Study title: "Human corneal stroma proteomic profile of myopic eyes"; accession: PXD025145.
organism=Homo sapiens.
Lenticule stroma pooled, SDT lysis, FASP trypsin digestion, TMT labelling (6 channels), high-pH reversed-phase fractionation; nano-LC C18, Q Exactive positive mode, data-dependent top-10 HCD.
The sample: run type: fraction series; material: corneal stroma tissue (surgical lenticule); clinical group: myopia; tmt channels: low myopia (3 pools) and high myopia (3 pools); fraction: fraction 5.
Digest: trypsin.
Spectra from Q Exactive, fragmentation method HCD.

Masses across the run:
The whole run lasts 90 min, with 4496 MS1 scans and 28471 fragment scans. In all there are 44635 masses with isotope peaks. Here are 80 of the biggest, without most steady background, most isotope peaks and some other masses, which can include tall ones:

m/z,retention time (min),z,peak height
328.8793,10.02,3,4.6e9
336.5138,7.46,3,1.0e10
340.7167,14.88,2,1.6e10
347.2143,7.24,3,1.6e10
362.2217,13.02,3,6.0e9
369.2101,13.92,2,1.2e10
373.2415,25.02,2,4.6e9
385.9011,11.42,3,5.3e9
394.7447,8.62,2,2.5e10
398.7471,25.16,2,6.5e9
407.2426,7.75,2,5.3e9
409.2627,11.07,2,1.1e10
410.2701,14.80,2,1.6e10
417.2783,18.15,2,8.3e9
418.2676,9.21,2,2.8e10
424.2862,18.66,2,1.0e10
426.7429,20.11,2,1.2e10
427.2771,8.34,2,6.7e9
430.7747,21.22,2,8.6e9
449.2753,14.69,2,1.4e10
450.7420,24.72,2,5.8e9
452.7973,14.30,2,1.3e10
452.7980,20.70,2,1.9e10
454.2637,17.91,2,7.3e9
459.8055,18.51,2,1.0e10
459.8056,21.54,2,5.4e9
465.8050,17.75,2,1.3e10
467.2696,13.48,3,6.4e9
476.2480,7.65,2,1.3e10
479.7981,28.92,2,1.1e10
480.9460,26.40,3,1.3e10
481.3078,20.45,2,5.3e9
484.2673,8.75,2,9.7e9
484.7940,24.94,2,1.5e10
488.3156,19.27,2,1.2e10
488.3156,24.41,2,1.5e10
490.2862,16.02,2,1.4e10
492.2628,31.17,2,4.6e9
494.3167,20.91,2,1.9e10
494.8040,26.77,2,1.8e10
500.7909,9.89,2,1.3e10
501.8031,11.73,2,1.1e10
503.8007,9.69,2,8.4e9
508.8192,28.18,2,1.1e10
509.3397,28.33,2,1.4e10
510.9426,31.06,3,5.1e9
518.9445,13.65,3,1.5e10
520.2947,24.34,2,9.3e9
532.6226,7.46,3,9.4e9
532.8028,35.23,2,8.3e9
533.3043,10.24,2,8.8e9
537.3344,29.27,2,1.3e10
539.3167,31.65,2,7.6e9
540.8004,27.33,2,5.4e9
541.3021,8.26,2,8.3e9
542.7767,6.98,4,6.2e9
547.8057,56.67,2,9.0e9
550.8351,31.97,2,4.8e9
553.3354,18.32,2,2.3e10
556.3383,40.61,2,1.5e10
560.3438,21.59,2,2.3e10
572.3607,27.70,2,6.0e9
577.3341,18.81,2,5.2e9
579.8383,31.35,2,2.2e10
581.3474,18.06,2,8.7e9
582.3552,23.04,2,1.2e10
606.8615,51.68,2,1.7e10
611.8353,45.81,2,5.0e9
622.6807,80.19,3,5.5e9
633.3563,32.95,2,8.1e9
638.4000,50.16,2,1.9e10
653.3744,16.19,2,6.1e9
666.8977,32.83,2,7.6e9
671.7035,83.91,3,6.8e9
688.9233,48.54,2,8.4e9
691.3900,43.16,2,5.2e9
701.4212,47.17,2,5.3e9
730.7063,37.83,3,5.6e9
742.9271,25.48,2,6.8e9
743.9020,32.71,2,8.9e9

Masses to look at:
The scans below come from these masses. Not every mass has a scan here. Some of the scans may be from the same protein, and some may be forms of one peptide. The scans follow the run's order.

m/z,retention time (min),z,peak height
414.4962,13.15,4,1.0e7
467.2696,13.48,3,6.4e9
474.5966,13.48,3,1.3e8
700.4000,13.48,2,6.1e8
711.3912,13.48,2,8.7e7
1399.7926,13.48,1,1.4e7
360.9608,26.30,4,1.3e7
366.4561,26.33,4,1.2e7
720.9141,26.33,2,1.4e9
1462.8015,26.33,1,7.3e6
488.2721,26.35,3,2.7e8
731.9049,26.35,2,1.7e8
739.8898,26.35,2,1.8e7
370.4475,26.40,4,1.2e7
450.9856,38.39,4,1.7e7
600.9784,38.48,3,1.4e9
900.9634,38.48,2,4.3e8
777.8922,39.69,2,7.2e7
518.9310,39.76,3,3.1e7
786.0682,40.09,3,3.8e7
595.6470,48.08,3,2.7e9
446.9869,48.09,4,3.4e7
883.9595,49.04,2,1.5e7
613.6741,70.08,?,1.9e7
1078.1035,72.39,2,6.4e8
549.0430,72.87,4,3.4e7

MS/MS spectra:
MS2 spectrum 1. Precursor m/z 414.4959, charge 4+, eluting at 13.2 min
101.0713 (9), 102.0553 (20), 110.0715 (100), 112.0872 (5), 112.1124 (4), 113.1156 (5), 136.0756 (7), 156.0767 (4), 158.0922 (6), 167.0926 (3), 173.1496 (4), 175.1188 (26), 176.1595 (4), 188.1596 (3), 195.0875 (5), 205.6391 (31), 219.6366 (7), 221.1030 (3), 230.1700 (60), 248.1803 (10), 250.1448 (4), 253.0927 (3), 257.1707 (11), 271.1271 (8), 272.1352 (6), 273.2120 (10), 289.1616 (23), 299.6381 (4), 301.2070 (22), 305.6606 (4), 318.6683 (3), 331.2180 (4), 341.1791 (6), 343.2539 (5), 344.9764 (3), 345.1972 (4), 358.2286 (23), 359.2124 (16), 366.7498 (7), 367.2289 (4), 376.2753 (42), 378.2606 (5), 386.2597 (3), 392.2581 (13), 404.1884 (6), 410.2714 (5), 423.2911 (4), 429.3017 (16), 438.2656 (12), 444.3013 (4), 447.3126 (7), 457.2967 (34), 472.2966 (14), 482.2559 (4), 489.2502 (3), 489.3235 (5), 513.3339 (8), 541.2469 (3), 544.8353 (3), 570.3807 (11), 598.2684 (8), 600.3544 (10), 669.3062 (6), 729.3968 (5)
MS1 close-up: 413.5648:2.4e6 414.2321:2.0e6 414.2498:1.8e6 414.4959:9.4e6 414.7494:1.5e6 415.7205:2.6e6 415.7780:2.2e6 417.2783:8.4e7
Ion assignments: imm. E 102.0553 | imm. H 110.0715 | imm. R-NH3 112.0872 | y1-NH3 158.0922 | y1 175.1188 | b2++ 219.6366 | cleaved tag 230.1700 | a1 273.2120 | b1 301.2070 | b4++ 341.1791 | y4++ 366.7498 | a2 410.2714 | y5++ 423.2911 | b2 438.2656 | y7++ 544.8353 | y8-H2O++ 600.3544
What it could be:
  [TMT6plex]-AHENEITK[TMT6plex]VR 99%
Likely co-fragmented peptide: [TMT6plex]-AGVLAGHDNR (3+), giving y2 289.1616 | b2 358.2286 | y3 404.1884 | b3 457.2967 | y4 541.2469 | b4 570.3807 | y5 598.2684 | y6 669.3062

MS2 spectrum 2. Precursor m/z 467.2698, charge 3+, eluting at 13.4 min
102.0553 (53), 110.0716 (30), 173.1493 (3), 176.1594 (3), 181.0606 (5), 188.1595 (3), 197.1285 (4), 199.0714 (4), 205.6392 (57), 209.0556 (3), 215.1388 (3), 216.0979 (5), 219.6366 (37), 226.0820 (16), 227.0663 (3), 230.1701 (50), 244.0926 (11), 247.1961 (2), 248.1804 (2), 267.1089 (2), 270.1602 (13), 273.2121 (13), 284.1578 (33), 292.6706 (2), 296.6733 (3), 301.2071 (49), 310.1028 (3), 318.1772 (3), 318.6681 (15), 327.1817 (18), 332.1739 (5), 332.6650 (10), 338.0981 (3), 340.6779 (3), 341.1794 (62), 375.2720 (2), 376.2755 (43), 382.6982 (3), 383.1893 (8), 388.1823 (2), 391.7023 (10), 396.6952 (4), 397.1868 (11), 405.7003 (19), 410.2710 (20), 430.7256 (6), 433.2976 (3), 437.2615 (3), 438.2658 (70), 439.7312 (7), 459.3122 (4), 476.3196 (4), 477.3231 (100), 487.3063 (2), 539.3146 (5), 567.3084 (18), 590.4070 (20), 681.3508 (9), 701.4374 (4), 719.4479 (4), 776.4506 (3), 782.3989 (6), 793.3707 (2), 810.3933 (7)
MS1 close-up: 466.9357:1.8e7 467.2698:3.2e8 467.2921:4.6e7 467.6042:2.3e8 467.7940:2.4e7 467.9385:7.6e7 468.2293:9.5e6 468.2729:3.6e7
Against scan 1, this peptide measures about 255.17 Da lighter. Shared peaks include that scan's b1, b2, b2++ and b4++.
Ion assignments: imm. E 102.0553 | imm. H 110.0716 | internal IT-H2O 197.1285 | internal IT 215.1388 | internal EN-CO 216.0979 | b2++ 219.6366 | internal EN-H2O 226.0820 | cleaved tag 230.1701 | internal EN 244.0926 | internal HE 267.1089 | a1 273.2121 | b3++ 284.1578 | b1 301.2071 | b4-H2O++ 332.1739 | b4-NH3++ 332.6650 | b4++ 341.1794 | y1 376.2755 | b5-H2O++ 396.6952 | b5-NH3++ 397.1868 | b5++ 405.7003 | a2 410.2710 | b2 438.2658 | y2-H2O 459.3122 | y2 477.3231 | a3 539.3146 | b3 567.3084 | y3 590.4070 | b4 681.3508 | y4-H2O 701.4374 | y4 719.4479 | a5 782.3989 | b5-NH3 793.3707 | b5 810.3933
What it could be:
  [TMT6plex]-AHENEITK[TMT6plex] 99%

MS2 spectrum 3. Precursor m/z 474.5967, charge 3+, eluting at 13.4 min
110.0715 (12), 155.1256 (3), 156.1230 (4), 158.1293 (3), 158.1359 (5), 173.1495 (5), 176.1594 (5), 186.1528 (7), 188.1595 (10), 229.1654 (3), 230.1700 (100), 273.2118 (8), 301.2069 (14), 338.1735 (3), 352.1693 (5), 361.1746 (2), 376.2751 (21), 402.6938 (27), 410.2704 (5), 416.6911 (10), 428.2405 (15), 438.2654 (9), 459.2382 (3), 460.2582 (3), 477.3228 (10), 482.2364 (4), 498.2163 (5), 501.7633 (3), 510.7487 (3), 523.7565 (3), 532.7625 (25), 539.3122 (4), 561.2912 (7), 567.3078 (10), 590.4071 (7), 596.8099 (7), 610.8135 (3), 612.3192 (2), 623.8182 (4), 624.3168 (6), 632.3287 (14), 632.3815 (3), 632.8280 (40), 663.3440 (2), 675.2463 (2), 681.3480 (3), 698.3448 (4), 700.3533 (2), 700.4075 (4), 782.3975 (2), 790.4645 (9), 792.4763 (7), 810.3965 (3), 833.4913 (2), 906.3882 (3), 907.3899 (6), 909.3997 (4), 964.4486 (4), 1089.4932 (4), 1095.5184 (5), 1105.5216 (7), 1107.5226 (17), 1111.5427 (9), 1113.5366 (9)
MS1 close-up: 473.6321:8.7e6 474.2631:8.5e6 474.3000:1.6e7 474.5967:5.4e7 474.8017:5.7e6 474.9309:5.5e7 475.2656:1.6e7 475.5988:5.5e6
Against scan 2, this peptide measures about 21.98 Da heavier. The peaks in common include scan 2's b1, b2, b3, b4, y1, y2 and y3. Shifted by that mass, divided by the ion's charge: scan 2's b5++ to 416.6911.
Ion assignments: imm. H 110.0715 | cleaved tag 230.1700 | a1 273.2118 | b1 301.2069 | y1 376.2751 | a2 410.2704 | b5++ 416.6911 | y5++ 428.2405 | b2 438.2654 | y2 477.3228 | b7++ 523.7565 | a3 539.3122 | y7++ 561.2912 | b3 567.3078 | y3 590.4071 | b4-H2O 663.3440 | b4 681.3480
What it could be:
  [TMT6plex]-AHENEITK[TMT6plex] with a sodium ion in place of a proton (+21.982 Da) (unlocalised) 90%

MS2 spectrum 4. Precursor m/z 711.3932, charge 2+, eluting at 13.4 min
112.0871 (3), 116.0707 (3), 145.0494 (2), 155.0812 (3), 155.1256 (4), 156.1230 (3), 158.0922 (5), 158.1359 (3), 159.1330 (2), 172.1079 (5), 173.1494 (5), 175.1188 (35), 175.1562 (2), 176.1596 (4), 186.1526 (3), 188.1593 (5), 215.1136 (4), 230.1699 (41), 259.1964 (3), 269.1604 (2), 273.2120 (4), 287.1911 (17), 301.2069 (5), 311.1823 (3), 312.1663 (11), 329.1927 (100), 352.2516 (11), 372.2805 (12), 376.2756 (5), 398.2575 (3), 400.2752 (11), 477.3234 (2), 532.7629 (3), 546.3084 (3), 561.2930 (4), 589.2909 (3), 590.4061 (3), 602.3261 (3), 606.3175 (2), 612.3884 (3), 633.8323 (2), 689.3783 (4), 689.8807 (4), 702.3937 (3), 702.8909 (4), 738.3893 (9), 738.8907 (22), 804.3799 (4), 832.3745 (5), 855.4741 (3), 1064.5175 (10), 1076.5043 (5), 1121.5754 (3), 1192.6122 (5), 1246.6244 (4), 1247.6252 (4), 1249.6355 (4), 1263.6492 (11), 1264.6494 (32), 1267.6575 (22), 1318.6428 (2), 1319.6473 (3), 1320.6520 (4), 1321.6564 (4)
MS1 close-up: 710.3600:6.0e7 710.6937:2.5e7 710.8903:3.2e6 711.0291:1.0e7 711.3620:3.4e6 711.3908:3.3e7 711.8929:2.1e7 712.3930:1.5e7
Ion assignments: cleaved tag 230.1699 | a1 273.2120 | b1 301.2069 | y1 376.2756 | y2 477.3234 | y7++ 561.2930 | b3 589.2909 | y3 590.4061 | a5 804.3799 | b5 832.3745 | y7 1121.5754
What it could be:
  [TMT6plex]-AHENEITK[TMT6plex], carrying a sodium ion in place of a proton (+21.982 Da) at an undetermined site 40%

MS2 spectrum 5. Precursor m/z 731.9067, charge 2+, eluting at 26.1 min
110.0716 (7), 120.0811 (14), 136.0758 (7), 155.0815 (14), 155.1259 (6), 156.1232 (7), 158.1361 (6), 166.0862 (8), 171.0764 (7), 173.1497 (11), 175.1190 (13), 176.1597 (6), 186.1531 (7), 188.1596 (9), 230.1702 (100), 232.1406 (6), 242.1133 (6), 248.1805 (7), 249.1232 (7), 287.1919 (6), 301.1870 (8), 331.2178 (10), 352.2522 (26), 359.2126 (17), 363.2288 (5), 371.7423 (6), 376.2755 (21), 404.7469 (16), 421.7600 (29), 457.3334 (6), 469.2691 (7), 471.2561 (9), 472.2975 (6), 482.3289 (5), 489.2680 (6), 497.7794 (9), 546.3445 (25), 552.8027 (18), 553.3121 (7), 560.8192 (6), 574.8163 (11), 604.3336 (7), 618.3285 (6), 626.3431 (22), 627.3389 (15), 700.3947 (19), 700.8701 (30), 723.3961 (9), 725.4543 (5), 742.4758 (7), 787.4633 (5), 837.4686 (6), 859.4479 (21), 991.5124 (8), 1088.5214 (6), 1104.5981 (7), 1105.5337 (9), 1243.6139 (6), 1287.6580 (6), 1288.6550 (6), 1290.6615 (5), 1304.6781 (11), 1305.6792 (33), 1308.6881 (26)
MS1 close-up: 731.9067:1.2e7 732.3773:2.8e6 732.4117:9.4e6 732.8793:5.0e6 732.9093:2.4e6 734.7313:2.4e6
Ion assignments: imm. H 110.0716 | cleaved tag 230.1702 | a1 331.2178 | b1 359.2126 | y1 376.2755 | b2 472.2975 | y7++ 552.8027 | p-NH3++ 723.3961 | b5 859.4479 | y6 991.5124 | y7 1104.5981
What it could be:
  [TMT6plex]-ELHLDNNK[TMT6plex], carrying a sodium ion in place of a proton (+21.982 Da) at an undetermined site 90%

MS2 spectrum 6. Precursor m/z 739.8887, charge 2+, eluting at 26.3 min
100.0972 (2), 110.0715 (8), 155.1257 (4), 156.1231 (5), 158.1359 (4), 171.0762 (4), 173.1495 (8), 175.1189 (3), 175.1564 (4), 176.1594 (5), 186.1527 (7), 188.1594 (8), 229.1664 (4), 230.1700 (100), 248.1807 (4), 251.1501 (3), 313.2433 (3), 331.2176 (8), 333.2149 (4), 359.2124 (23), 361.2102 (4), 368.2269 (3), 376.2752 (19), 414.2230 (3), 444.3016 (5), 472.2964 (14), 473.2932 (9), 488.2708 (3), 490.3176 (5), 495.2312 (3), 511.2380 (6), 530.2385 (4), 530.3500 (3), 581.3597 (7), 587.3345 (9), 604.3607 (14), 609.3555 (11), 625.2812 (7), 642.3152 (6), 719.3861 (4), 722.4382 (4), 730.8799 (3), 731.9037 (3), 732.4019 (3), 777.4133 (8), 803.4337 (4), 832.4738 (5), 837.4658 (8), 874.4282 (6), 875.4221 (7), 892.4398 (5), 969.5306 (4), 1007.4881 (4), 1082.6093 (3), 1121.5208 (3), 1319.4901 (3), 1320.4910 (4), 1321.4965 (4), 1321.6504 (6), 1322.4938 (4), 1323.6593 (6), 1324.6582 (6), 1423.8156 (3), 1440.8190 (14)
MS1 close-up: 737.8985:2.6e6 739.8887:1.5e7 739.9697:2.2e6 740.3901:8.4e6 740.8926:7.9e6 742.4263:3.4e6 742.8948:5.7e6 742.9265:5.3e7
Compared with scan 5, the neutral mass is about 15.96 Da heavier. Recurring here: scan 5's b1, b2 and y1.
Ion assignments: imm. H 110.0715 | cleaved tag 230.1700 | a1 331.2176 | b1 359.2124 | y1 376.2752 | a2 444.3016 | b2 472.2964 | y2-NH3 473.2932 | y2 490.3176 | b6++ 495.2312 | a3 581.3597 | y3-NH3 587.3345 | y3 604.3607 | b3 609.3555 | b4 722.4382 | p-H2O++ 730.8799
What it could be:
  [TMT6plex]-ELHLDNNK[TMT6plex] plus a calcium ion in place of two protons (+37.947 Da), site not determined 90%

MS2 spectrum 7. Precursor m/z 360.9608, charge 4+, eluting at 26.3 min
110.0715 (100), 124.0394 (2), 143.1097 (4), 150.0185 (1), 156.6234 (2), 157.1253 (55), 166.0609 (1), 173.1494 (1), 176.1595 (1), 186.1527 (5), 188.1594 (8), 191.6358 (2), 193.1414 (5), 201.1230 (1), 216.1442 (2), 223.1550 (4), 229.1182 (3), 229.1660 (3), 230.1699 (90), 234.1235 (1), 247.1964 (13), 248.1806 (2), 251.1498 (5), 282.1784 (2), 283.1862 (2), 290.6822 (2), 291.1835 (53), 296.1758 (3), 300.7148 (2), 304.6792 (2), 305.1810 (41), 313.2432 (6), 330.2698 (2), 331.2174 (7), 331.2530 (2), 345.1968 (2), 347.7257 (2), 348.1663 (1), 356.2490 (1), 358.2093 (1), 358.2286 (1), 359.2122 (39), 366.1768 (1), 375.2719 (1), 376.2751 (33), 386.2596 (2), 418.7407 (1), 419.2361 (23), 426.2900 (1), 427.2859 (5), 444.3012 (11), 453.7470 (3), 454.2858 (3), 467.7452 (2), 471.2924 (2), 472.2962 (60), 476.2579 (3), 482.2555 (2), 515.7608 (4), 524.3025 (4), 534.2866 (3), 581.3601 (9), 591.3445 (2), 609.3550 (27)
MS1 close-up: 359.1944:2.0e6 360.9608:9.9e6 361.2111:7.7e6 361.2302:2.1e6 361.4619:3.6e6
Against scan 5, this peptide measures about 21.98 Da lighter. Recurring here: scan 5's b1, b2 and y1.
Ion assignments: imm. H 110.0715 | internal LD-CO 201.1230 | internal LH-CO 223.1550 | internal LD 229.1182 | cleaved tag 230.1699 | internal LH 251.1498 | b3-H2O++ 296.1758 | b3++ 305.1810 | a1 331.2174 | b1 359.2122 | internal HLD 366.1768 | y1 376.2751 | b5++ 419.2361 | a2 444.3012 | b2-H2O 454.2858 | b6-NH3++ 467.7452 | b2 472.2962 | b6++ 476.2579 | a3 581.3601 | b3-H2O 591.3445 | b3 609.3550
What it could be:
  [TMT6plex]-ELHLDNNK[TMT6plex] 98%

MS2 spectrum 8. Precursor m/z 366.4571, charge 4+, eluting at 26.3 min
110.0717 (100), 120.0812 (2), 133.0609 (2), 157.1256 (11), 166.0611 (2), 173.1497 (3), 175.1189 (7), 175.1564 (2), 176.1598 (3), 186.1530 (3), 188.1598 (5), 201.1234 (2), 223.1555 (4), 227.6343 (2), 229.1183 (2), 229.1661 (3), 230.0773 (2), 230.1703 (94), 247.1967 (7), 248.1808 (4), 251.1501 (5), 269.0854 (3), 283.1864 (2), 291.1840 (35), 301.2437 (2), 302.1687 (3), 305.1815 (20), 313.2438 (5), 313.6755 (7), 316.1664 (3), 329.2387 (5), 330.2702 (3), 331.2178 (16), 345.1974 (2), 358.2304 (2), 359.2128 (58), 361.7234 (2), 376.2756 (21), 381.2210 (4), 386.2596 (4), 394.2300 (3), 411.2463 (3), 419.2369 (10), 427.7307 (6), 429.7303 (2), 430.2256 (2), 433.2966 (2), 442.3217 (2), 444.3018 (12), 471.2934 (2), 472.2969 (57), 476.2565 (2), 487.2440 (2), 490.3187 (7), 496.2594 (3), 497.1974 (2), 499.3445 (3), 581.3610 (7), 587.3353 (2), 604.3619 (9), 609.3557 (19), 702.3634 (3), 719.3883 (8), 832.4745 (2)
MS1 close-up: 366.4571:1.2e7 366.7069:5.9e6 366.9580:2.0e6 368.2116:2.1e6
The same neutral mass as scan 5, in a different charge state and at about the same time. The peaks in common include scan 5's b1, b2 and y1.
Ion assignments: imm. H 110.0717 | internal LH-CO 223.1555 | cleaved tag 230.1703 | internal LH 251.1501 | b3++ 305.1815 | a1 331.2178 | b1 359.2128 | b4++ 361.7234 | y1 376.2756 | y5++ 427.7307 | b5++ 430.2256 | a2 444.3018 | b2 472.2969 | y2 490.3187 | y6++ 496.2594 | a3 581.3610 | y3-NH3 587.3353 | y3 604.3619 | b3 609.3557
What it could be:
  [TMT6plex]-ELHLDNNK[TMT6plex] with a sodium ion in place of a proton (+21.982 Da); the site is not settled 90%

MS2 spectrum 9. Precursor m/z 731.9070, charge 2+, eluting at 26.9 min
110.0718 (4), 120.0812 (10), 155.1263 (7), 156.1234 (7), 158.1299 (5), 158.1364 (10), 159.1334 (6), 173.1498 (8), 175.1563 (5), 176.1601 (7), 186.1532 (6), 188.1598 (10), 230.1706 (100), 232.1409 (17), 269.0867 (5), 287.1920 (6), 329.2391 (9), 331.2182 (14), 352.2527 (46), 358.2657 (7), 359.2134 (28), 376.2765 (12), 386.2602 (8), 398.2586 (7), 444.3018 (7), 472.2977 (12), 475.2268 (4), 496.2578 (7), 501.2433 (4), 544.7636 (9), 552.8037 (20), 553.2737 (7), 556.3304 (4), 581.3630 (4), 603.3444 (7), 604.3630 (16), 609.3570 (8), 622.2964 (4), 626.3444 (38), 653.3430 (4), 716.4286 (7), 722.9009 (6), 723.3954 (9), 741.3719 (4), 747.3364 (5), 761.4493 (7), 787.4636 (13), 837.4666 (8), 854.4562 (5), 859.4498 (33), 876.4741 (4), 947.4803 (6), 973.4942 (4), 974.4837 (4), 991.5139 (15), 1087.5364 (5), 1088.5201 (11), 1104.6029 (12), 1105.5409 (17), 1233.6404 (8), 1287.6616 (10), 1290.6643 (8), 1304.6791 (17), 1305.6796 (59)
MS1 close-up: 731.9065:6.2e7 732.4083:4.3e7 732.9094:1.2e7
Same neutral mass as scan 8, in a different charge state. Shared peaks include that scan's b1, b2, b3, y1, y3 and y6++.
Ion assignments: imm. H 110.0718 | cleaved tag 230.1706 | a1 331.2182 | y1-H2O 358.2657 | b1 359.2134 | y1 376.2765 | a2 444.3018 | b2 472.2977 | y6++ 496.2578 | internal LHLD[Cation:Na] 501.2433 | y7++ 552.8037 | a3 581.3630 | y3 604.3630 | b3 609.3570 | p-H2O++ 722.9009 | p-NH3++ 723.3954 | y4 741.3719 | y5 854.4562 | b5 859.4498 | b6 973.4942 | y6-NH3 974.4837 | y6 991.5139 | b7 1087.5364 | y7 1104.6029
What it could be:
  [TMT6plex]-ELHLDNNK[TMT6plex] with a sodium ion in place of a proton (+21.982 Da); the site is not settled 90%

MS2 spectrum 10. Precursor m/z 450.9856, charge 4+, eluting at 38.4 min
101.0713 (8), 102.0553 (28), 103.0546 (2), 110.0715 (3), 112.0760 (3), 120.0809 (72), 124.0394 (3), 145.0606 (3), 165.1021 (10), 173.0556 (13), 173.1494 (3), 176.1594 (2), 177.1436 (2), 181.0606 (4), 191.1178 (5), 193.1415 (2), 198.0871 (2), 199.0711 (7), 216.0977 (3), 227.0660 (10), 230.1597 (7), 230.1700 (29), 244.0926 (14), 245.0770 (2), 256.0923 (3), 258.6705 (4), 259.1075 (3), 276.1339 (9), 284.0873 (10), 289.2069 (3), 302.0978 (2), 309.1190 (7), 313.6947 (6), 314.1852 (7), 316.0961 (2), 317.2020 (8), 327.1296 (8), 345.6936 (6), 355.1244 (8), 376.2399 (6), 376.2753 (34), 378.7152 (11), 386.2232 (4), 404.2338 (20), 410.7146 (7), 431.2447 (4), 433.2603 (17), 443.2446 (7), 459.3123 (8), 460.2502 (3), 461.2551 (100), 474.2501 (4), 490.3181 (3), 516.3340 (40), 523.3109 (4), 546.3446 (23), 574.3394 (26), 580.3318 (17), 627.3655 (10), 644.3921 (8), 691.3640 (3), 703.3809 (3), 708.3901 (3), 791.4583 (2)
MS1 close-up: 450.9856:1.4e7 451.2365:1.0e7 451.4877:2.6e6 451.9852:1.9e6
Ion assignments: imm. Q 101.0713 | imm. E 102.0553 | imm. F 120.0809 | internal SG 145.0606 | internal N[Deamidated]G 173.0556 | internal EN[Deamidated]-H2O 227.0660 | cleaved tag 230.1700 | internal N[Deamidated]GA 244.0926 | internal EN[Deamidated] 245.0770 | internal FQ 276.1339 | internal EN[Deamidated]G-H2O 284.0873 | a1 289.2069 | internal EN[Deamidated]G 302.0978 | b1 317.2020 | a2 376.2399 | y1 376.2753 | b2-H2O 386.2232 | b2 404.2338 | a3 433.2603 | b3-H2O 443.2446 | y2-CH4SO 459.3123 | b3 461.2551 | y3-CH4SO 516.3340 | y2 523.3109 | a4 546.3446 | b4 574.3394 | y3 580.3318 | y4-CH4SO 644.3921 | y4-NH3 691.3640 | b5 703.3809 | y4 708.3901 | y5-CH4SO 791.4583
What it could be:
  [TMT6plex]-SSGIEN[Deamidated]GAFQGM[Oxidation]K[TMT6plex] 90%

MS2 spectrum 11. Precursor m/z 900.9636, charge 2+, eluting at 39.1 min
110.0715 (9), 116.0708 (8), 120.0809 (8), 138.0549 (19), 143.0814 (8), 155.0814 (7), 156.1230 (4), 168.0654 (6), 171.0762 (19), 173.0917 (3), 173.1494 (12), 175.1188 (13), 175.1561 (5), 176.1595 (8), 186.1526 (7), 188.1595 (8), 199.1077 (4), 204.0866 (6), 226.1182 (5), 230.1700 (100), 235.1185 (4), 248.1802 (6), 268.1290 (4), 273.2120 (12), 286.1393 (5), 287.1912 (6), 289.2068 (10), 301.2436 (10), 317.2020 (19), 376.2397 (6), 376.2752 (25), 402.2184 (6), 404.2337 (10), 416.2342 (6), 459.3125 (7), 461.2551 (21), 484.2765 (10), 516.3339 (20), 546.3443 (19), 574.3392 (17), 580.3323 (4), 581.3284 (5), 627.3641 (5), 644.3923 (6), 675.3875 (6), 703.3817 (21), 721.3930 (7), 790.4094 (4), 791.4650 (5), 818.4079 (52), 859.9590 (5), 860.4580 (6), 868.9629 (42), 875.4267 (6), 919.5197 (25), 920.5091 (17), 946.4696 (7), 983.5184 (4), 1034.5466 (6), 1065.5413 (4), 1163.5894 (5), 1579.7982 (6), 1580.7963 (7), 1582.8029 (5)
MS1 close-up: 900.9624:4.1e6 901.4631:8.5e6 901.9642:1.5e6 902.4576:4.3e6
The same neutral mass as scan 10, in a different charge state. Recurring here: that scan's b1, b2, b3, b4, b5, y1 and y3.
Ion assignments: imm. F 120.0809 | cleaved tag 230.1700 | a1 289.2068 | b1 317.2020 | a2 376.2397 | y1 376.2752 | b2 404.2337 | y2-CH4SO 459.3125 | b3 461.2551 | y3-CH4SO 516.3339 | a4 546.3443 | b4 574.3392 | y3 580.3323 | y4-CH4SO 644.3923 | a5 675.3875 | b5 703.3817 | a6 790.4094 | y5-CH4SO 791.4650 | b6 818.4079 | p-CH4SO++ 868.9629 | b7 875.4267 | y7-CH4SO 919.5197 | b8 946.4696 | y7 983.5184 | y8-CH4SO 1034.5466 | y9-CH4SO 1163.5894
What it could be:
  [TMT6plex]-SSGIEN[Deamidated]GAFQGM[Oxidation]K[TMT6plex] 99%

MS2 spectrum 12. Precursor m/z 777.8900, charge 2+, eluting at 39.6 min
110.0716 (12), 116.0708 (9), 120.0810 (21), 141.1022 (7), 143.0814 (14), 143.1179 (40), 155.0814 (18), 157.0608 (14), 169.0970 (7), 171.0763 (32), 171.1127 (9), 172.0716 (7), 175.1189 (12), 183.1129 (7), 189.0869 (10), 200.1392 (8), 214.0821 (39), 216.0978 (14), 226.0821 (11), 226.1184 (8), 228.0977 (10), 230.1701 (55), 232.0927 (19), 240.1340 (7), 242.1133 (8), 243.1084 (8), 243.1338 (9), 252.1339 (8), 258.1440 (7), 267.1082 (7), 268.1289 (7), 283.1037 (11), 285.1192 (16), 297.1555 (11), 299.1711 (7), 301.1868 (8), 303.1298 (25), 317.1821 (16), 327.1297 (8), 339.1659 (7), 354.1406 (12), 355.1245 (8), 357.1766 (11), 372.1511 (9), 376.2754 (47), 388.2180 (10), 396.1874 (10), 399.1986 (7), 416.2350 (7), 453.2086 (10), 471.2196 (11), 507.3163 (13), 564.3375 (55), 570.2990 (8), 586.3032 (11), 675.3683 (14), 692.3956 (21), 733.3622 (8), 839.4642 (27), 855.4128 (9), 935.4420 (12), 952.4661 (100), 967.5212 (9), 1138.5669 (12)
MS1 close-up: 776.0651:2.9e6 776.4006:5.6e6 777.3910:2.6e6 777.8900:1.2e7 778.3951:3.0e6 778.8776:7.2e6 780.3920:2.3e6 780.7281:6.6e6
Ion assignments: imm. F 120.0810 | b2-H2O 157.0608 | b3-H2O 214.0821 | cleaved tag 230.1701 | b3 232.0927 | internal SGI-H2O 240.1340 | internal NGA 243.1084 | internal SGI 258.1440 | internal IEN-H2O 339.1659 | internal IEN 357.1766 | internal ENGA 372.1511 | y1 376.2754 | y2 507.3163 | y3 564.3375 | y4-NH3 675.3683 | y4 692.3956 | y5 839.4642 | y7 967.5212
What it could be:
  SSGIENGAFQGMK[TMT6plex] 99%

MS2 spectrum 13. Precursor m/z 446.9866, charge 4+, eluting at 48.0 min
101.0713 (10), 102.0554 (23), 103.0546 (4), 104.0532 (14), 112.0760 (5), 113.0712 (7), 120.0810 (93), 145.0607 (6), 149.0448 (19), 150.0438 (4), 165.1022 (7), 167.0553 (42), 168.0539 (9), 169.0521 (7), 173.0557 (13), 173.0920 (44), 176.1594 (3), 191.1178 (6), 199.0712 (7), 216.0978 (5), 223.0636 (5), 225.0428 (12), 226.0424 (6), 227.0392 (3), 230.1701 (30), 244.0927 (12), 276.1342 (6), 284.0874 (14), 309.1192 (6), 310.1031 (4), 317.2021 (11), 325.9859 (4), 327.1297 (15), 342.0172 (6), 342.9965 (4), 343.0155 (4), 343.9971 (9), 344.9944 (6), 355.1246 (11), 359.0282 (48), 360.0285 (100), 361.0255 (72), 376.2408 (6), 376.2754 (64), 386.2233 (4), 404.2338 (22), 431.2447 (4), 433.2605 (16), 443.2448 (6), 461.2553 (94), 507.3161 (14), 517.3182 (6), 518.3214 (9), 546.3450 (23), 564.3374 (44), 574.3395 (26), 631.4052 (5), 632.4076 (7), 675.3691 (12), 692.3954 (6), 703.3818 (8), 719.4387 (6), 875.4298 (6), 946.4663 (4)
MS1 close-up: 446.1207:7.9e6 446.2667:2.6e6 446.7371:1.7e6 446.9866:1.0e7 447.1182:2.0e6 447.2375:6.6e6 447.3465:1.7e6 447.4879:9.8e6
Against scan 11, this peptide measures about 16.00 Da lighter. The peaks in common include scan 11's b1, b2, b3, b4, b5, b7, b8 and y1. Moved by the same mass: that scan's y3 to 564.3374.
Ion assignments: imm. Q 101.0713 | imm. E 102.0554 | imm. M 104.0532 | imm. F 120.0810 | internal SG 145.0607 | internal N[Deamidated]G 173.0557 | cleaved tag 230.1701 | internal N[Deamidated]GA 244.0927 | internal FQ 276.1342 | b1 317.2021 | a2 376.2408 | y1 376.2754 | b2-H2O 386.2233 | b2 404.2338 | a3 433.2605 | b3-H2O 443.2448 | b3 461.2553 | y2 507.3161 | a4 546.3450 | y3 564.3374 | b4 574.3395 | y4-NH3 675.3691 | y4 692.3954 | b5 703.3818 | b7 875.4298 | b8 946.4663
What it could be:
  [TMT6plex]-SSGIEN[Deamidated]GAFQGMK[TMT6plex] 98%

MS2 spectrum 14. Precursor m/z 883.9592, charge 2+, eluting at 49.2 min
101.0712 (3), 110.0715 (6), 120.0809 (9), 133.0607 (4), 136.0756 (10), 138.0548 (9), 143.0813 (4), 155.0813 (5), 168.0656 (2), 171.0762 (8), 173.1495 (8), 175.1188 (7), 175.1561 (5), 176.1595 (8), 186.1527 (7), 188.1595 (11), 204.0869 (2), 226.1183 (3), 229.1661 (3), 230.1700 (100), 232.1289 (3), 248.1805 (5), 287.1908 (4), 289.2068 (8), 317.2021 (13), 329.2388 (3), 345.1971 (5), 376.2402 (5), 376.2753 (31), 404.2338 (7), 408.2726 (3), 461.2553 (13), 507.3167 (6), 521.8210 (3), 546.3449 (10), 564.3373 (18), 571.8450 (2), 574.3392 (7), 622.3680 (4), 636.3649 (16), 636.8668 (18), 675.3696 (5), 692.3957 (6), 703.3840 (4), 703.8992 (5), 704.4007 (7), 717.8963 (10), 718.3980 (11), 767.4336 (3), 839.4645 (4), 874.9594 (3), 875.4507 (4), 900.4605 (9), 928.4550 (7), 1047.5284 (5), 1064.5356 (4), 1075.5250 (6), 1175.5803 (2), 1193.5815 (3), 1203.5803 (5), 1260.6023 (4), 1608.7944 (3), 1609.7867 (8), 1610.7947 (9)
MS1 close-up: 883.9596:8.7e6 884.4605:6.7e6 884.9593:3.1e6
Against scan 12, the neutral mass is about 212.14 Da heavier. The peaks in common include scan 12's y1, y2, y3, y4 and y5.
Ion assignments: imm. Q 101.0712 | imm. F 120.0809 | cleaved tag 230.1700 | a1 289.2068 | b1 317.2021 | a2 376.2402 | y1 376.2753 | b2 404.2338 | b3 461.2553 | y2 507.3167 | a4 546.3449 | y3 564.3373 | b4 574.3392 | y4-NH3 675.3696 | y4 692.3957 | b5 703.3840 | y5 839.4645 | p-H2O++ 874.9594 | p-NH3++ 875.4507 | a8 900.4605 | b8 928.4550 | a9 1047.5284 | y8 1064.5356 | b9 1075.5250 | y9-H2O 1175.5803 | y9 1193.5815 | b10 1203.5803 | b11 1260.6023
What it could be:
  [TMT6plex]-SSGIEN[Ammonia-loss]GAFQGMK[TMT6plex] 70%

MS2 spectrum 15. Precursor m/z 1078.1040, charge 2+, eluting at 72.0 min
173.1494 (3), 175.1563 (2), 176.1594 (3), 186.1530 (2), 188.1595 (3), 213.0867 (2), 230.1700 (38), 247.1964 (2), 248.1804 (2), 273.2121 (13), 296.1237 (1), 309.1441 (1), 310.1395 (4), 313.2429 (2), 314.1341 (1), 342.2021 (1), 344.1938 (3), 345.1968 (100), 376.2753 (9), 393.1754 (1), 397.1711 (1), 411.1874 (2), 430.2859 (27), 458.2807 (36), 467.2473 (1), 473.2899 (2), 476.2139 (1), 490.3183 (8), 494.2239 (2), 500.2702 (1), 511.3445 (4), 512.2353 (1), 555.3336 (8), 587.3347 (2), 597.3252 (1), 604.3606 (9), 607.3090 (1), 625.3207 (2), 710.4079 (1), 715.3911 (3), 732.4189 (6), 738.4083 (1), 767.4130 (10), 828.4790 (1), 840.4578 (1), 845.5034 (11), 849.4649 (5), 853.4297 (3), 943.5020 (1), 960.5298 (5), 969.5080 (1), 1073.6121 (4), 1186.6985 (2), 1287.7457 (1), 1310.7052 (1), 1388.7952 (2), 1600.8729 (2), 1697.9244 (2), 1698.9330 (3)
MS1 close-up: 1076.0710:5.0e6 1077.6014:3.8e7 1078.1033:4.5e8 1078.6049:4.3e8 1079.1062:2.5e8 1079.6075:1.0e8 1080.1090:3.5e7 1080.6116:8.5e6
Ion assignments: internal PD 213.0867 | cleaved tag 230.1700 | internal PDT-H2O 296.1237 | internal PPD 310.1395 | internal PDT 314.1341 | internal LLD 342.2021 | b1 345.1968 | y1 376.2753 | internal PPDT 411.1874 | a2 430.2859 | b2 458.2807 | y2-NH3 473.2899 | y2 490.3183 | internal PPDTT 512.2353 | b3 555.3336 | y3-NH3 587.3347 | y3 604.3606 | internal PPDTTL 625.3207 | y4-NH3 715.3911 | y4 732.4189 | b5 767.4130 | y5-NH3 828.4790 | y13-H2O++ 840.4578 | y5 845.5034 | y13++ 849.4649 | y6-NH3 943.5020 | y6 960.5298 | b7 969.5080 | y7 1073.6121 | y8 1186.6985 | y9 1287.7457 | b10 1310.7052 | y10 1388.7952 | y12 1600.8729 | y13 1697.9244 | y13 isotope 1698.9330
What it could be:
  [TMT6plex]-DLPPDTTLLDLQNNK[TMT6plex] 99%

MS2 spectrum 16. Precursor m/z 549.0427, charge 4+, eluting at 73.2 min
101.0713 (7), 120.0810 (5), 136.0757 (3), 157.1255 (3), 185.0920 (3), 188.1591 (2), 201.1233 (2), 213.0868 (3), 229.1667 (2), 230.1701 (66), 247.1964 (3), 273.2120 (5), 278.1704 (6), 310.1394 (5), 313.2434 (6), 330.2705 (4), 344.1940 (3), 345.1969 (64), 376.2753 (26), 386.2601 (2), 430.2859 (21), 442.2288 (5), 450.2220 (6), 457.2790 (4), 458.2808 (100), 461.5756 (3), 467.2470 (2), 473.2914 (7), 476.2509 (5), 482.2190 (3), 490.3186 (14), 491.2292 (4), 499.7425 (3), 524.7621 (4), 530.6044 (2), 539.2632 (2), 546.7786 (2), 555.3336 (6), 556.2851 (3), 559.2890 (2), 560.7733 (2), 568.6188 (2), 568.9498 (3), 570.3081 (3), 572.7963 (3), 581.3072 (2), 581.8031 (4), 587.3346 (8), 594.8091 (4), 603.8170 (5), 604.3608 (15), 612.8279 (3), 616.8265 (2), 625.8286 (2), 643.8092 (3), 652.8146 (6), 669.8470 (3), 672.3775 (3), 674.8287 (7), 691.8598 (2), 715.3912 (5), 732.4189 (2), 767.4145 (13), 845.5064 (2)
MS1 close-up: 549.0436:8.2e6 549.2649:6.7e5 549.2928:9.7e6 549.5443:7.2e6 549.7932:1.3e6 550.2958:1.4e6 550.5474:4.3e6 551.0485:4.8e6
Against scan 15, this peptide measures about 37.95 Da heavier. The peaks in common include that scan's b2, b3, b5, y1, y2, y3, y4 and y5.
Ion assignments: imm. Q 101.0713 | internal PD-CO 185.0920 | internal PD 213.0868 | cleaved tag 230.1701 | internal PPD 310.1394 | b1 345.1969 | y1 376.2753 | a2 430.2859 | b2 458.2808 | y2-NH3 473.2914 | y2 490.3186 | y6-NH3++ 491.2292 | y6++ 499.7425 | b3 555.3336 | y7++ 556.2851 | y3-NH3 587.3346 | y8-H2O++ 603.8170 | y3 604.3608 | y8++ 612.8279 | y4-NH3 715.3912 | y4 732.4189 | b5 767.4145 | y5 845.5064
What it could be:
  [TMT6plex]-DLPPDTTLLDLQNNK[TMT6plex] and a calcium ion in place of two protons (+37.947 Da), position not fixed by the fragments 90%

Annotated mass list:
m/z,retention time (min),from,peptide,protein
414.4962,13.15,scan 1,[TMT6plex]-AHENEITK[TMT6plex]VR,DCN
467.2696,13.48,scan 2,[TMT6plex]-AHENEITK[TMT6plex],DCN
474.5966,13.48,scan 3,[TMT6plex]-AHENEITK[TMT6plex] + a sodium ion in place of a proton (+21.982 Da) (site open),DCN
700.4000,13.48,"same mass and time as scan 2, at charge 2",[TMT6plex]-AHENEITK[TMT6plex],DCN
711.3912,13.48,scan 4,"[TMT6plex]-AHENEITK[TMT6plex] and a sodium ion in place of a proton (+21.982 Da), position not fixed by the fragments (only a guess)","DCN, if the peptide is right"
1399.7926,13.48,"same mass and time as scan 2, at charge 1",[TMT6plex]-AHENEITK[TMT6plex],DCN
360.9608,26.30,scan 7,[TMT6plex]-ELHLDNNK[TMT6plex],DCN (or a close relative)
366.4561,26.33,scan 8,"[TMT6plex]-ELHLDNNK[TMT6plex] and a sodium ion in place of a proton (+21.982 Da), position not fixed by the fragments",DCN (or a close relative)
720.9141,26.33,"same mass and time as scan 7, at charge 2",[TMT6plex]-ELHLDNNK[TMT6plex],DCN (or a close relative)
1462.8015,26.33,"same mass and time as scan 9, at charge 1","[TMT6plex]-ELHLDNNK[TMT6plex], carrying a sodium ion in place of a proton (+21.982 Da) at an undetermined site",DCN (or a close relative)
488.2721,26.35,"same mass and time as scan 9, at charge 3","[TMT6plex]-ELHLDNNK[TMT6plex] and a sodium ion in place of a proton (+21.982 Da), position not fixed by the fragments",DCN (or a close relative)
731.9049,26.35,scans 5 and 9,"[TMT6plex]-ELHLDNNK[TMT6plex], carrying a sodium ion in place of a proton (+21.982 Da) at an undetermined site",DCN (or a close relative)
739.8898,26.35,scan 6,[TMT6plex]-ELHLDNNK[TMT6plex] with a calcium ion in place of two protons (+37.947 Da); the site is not settled,DCN (or a close relative)
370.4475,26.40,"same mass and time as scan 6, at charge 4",[TMT6plex]-ELHLDNNK[TMT6plex] + a calcium ion in place of two protons (+37.947 Da) (site open),DCN (or a close relative)
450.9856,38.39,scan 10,[TMT6plex]-SSGIEN[Deamidated]GAFQGM[Oxidation]K[TMT6plex],DCN
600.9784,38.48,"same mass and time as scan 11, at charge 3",[TMT6plex]-SSGIEN[Deamidated]GAFQGM[Oxidation]K[TMT6plex],DCN
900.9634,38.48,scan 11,[TMT6plex]-SSGIEN[Deamidated]GAFQGM[Oxidation]K[TMT6plex],DCN
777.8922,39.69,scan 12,SSGIENGAFQGMK[TMT6plex],DCN
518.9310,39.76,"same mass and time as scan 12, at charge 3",SSGIENGAFQGMK[TMT6plex],DCN
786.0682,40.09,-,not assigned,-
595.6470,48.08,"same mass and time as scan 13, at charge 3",[TMT6plex]-SSGIEN[Deamidated]GAFQGMK[TMT6plex],DCN
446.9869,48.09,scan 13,[TMT6plex]-SSGIEN[Deamidated]GAFQGMK[TMT6plex],DCN
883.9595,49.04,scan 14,[TMT6plex]-SSGIEN[Ammonia-loss]GAFQGMK[TMT6plex] (uncertain),"DCN, if the peptide is right"
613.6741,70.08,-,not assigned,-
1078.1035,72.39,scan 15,[TMT6plex]-DLPPDTTLLDLQNNK[TMT6plex],DCN
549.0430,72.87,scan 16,"[TMT6plex]-DLPPDTTLLDLQNNK[TMT6plex] plus a calcium ion in place of two protons (+37.947 Da), site not determined",DCN

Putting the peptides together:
- Scans 1, 2, 3, 5, 6, 7, 8, 9, 10, 11, 12, 13, 15 and 16: 5 peptides of Decorin (DCN, P07585). These scans cover residues 78-92, 157-166, 188-200 and 273-280 of its 359 residues. 1 of the peptides could also come from a close relative. Scans 4 and 14 may belong here too.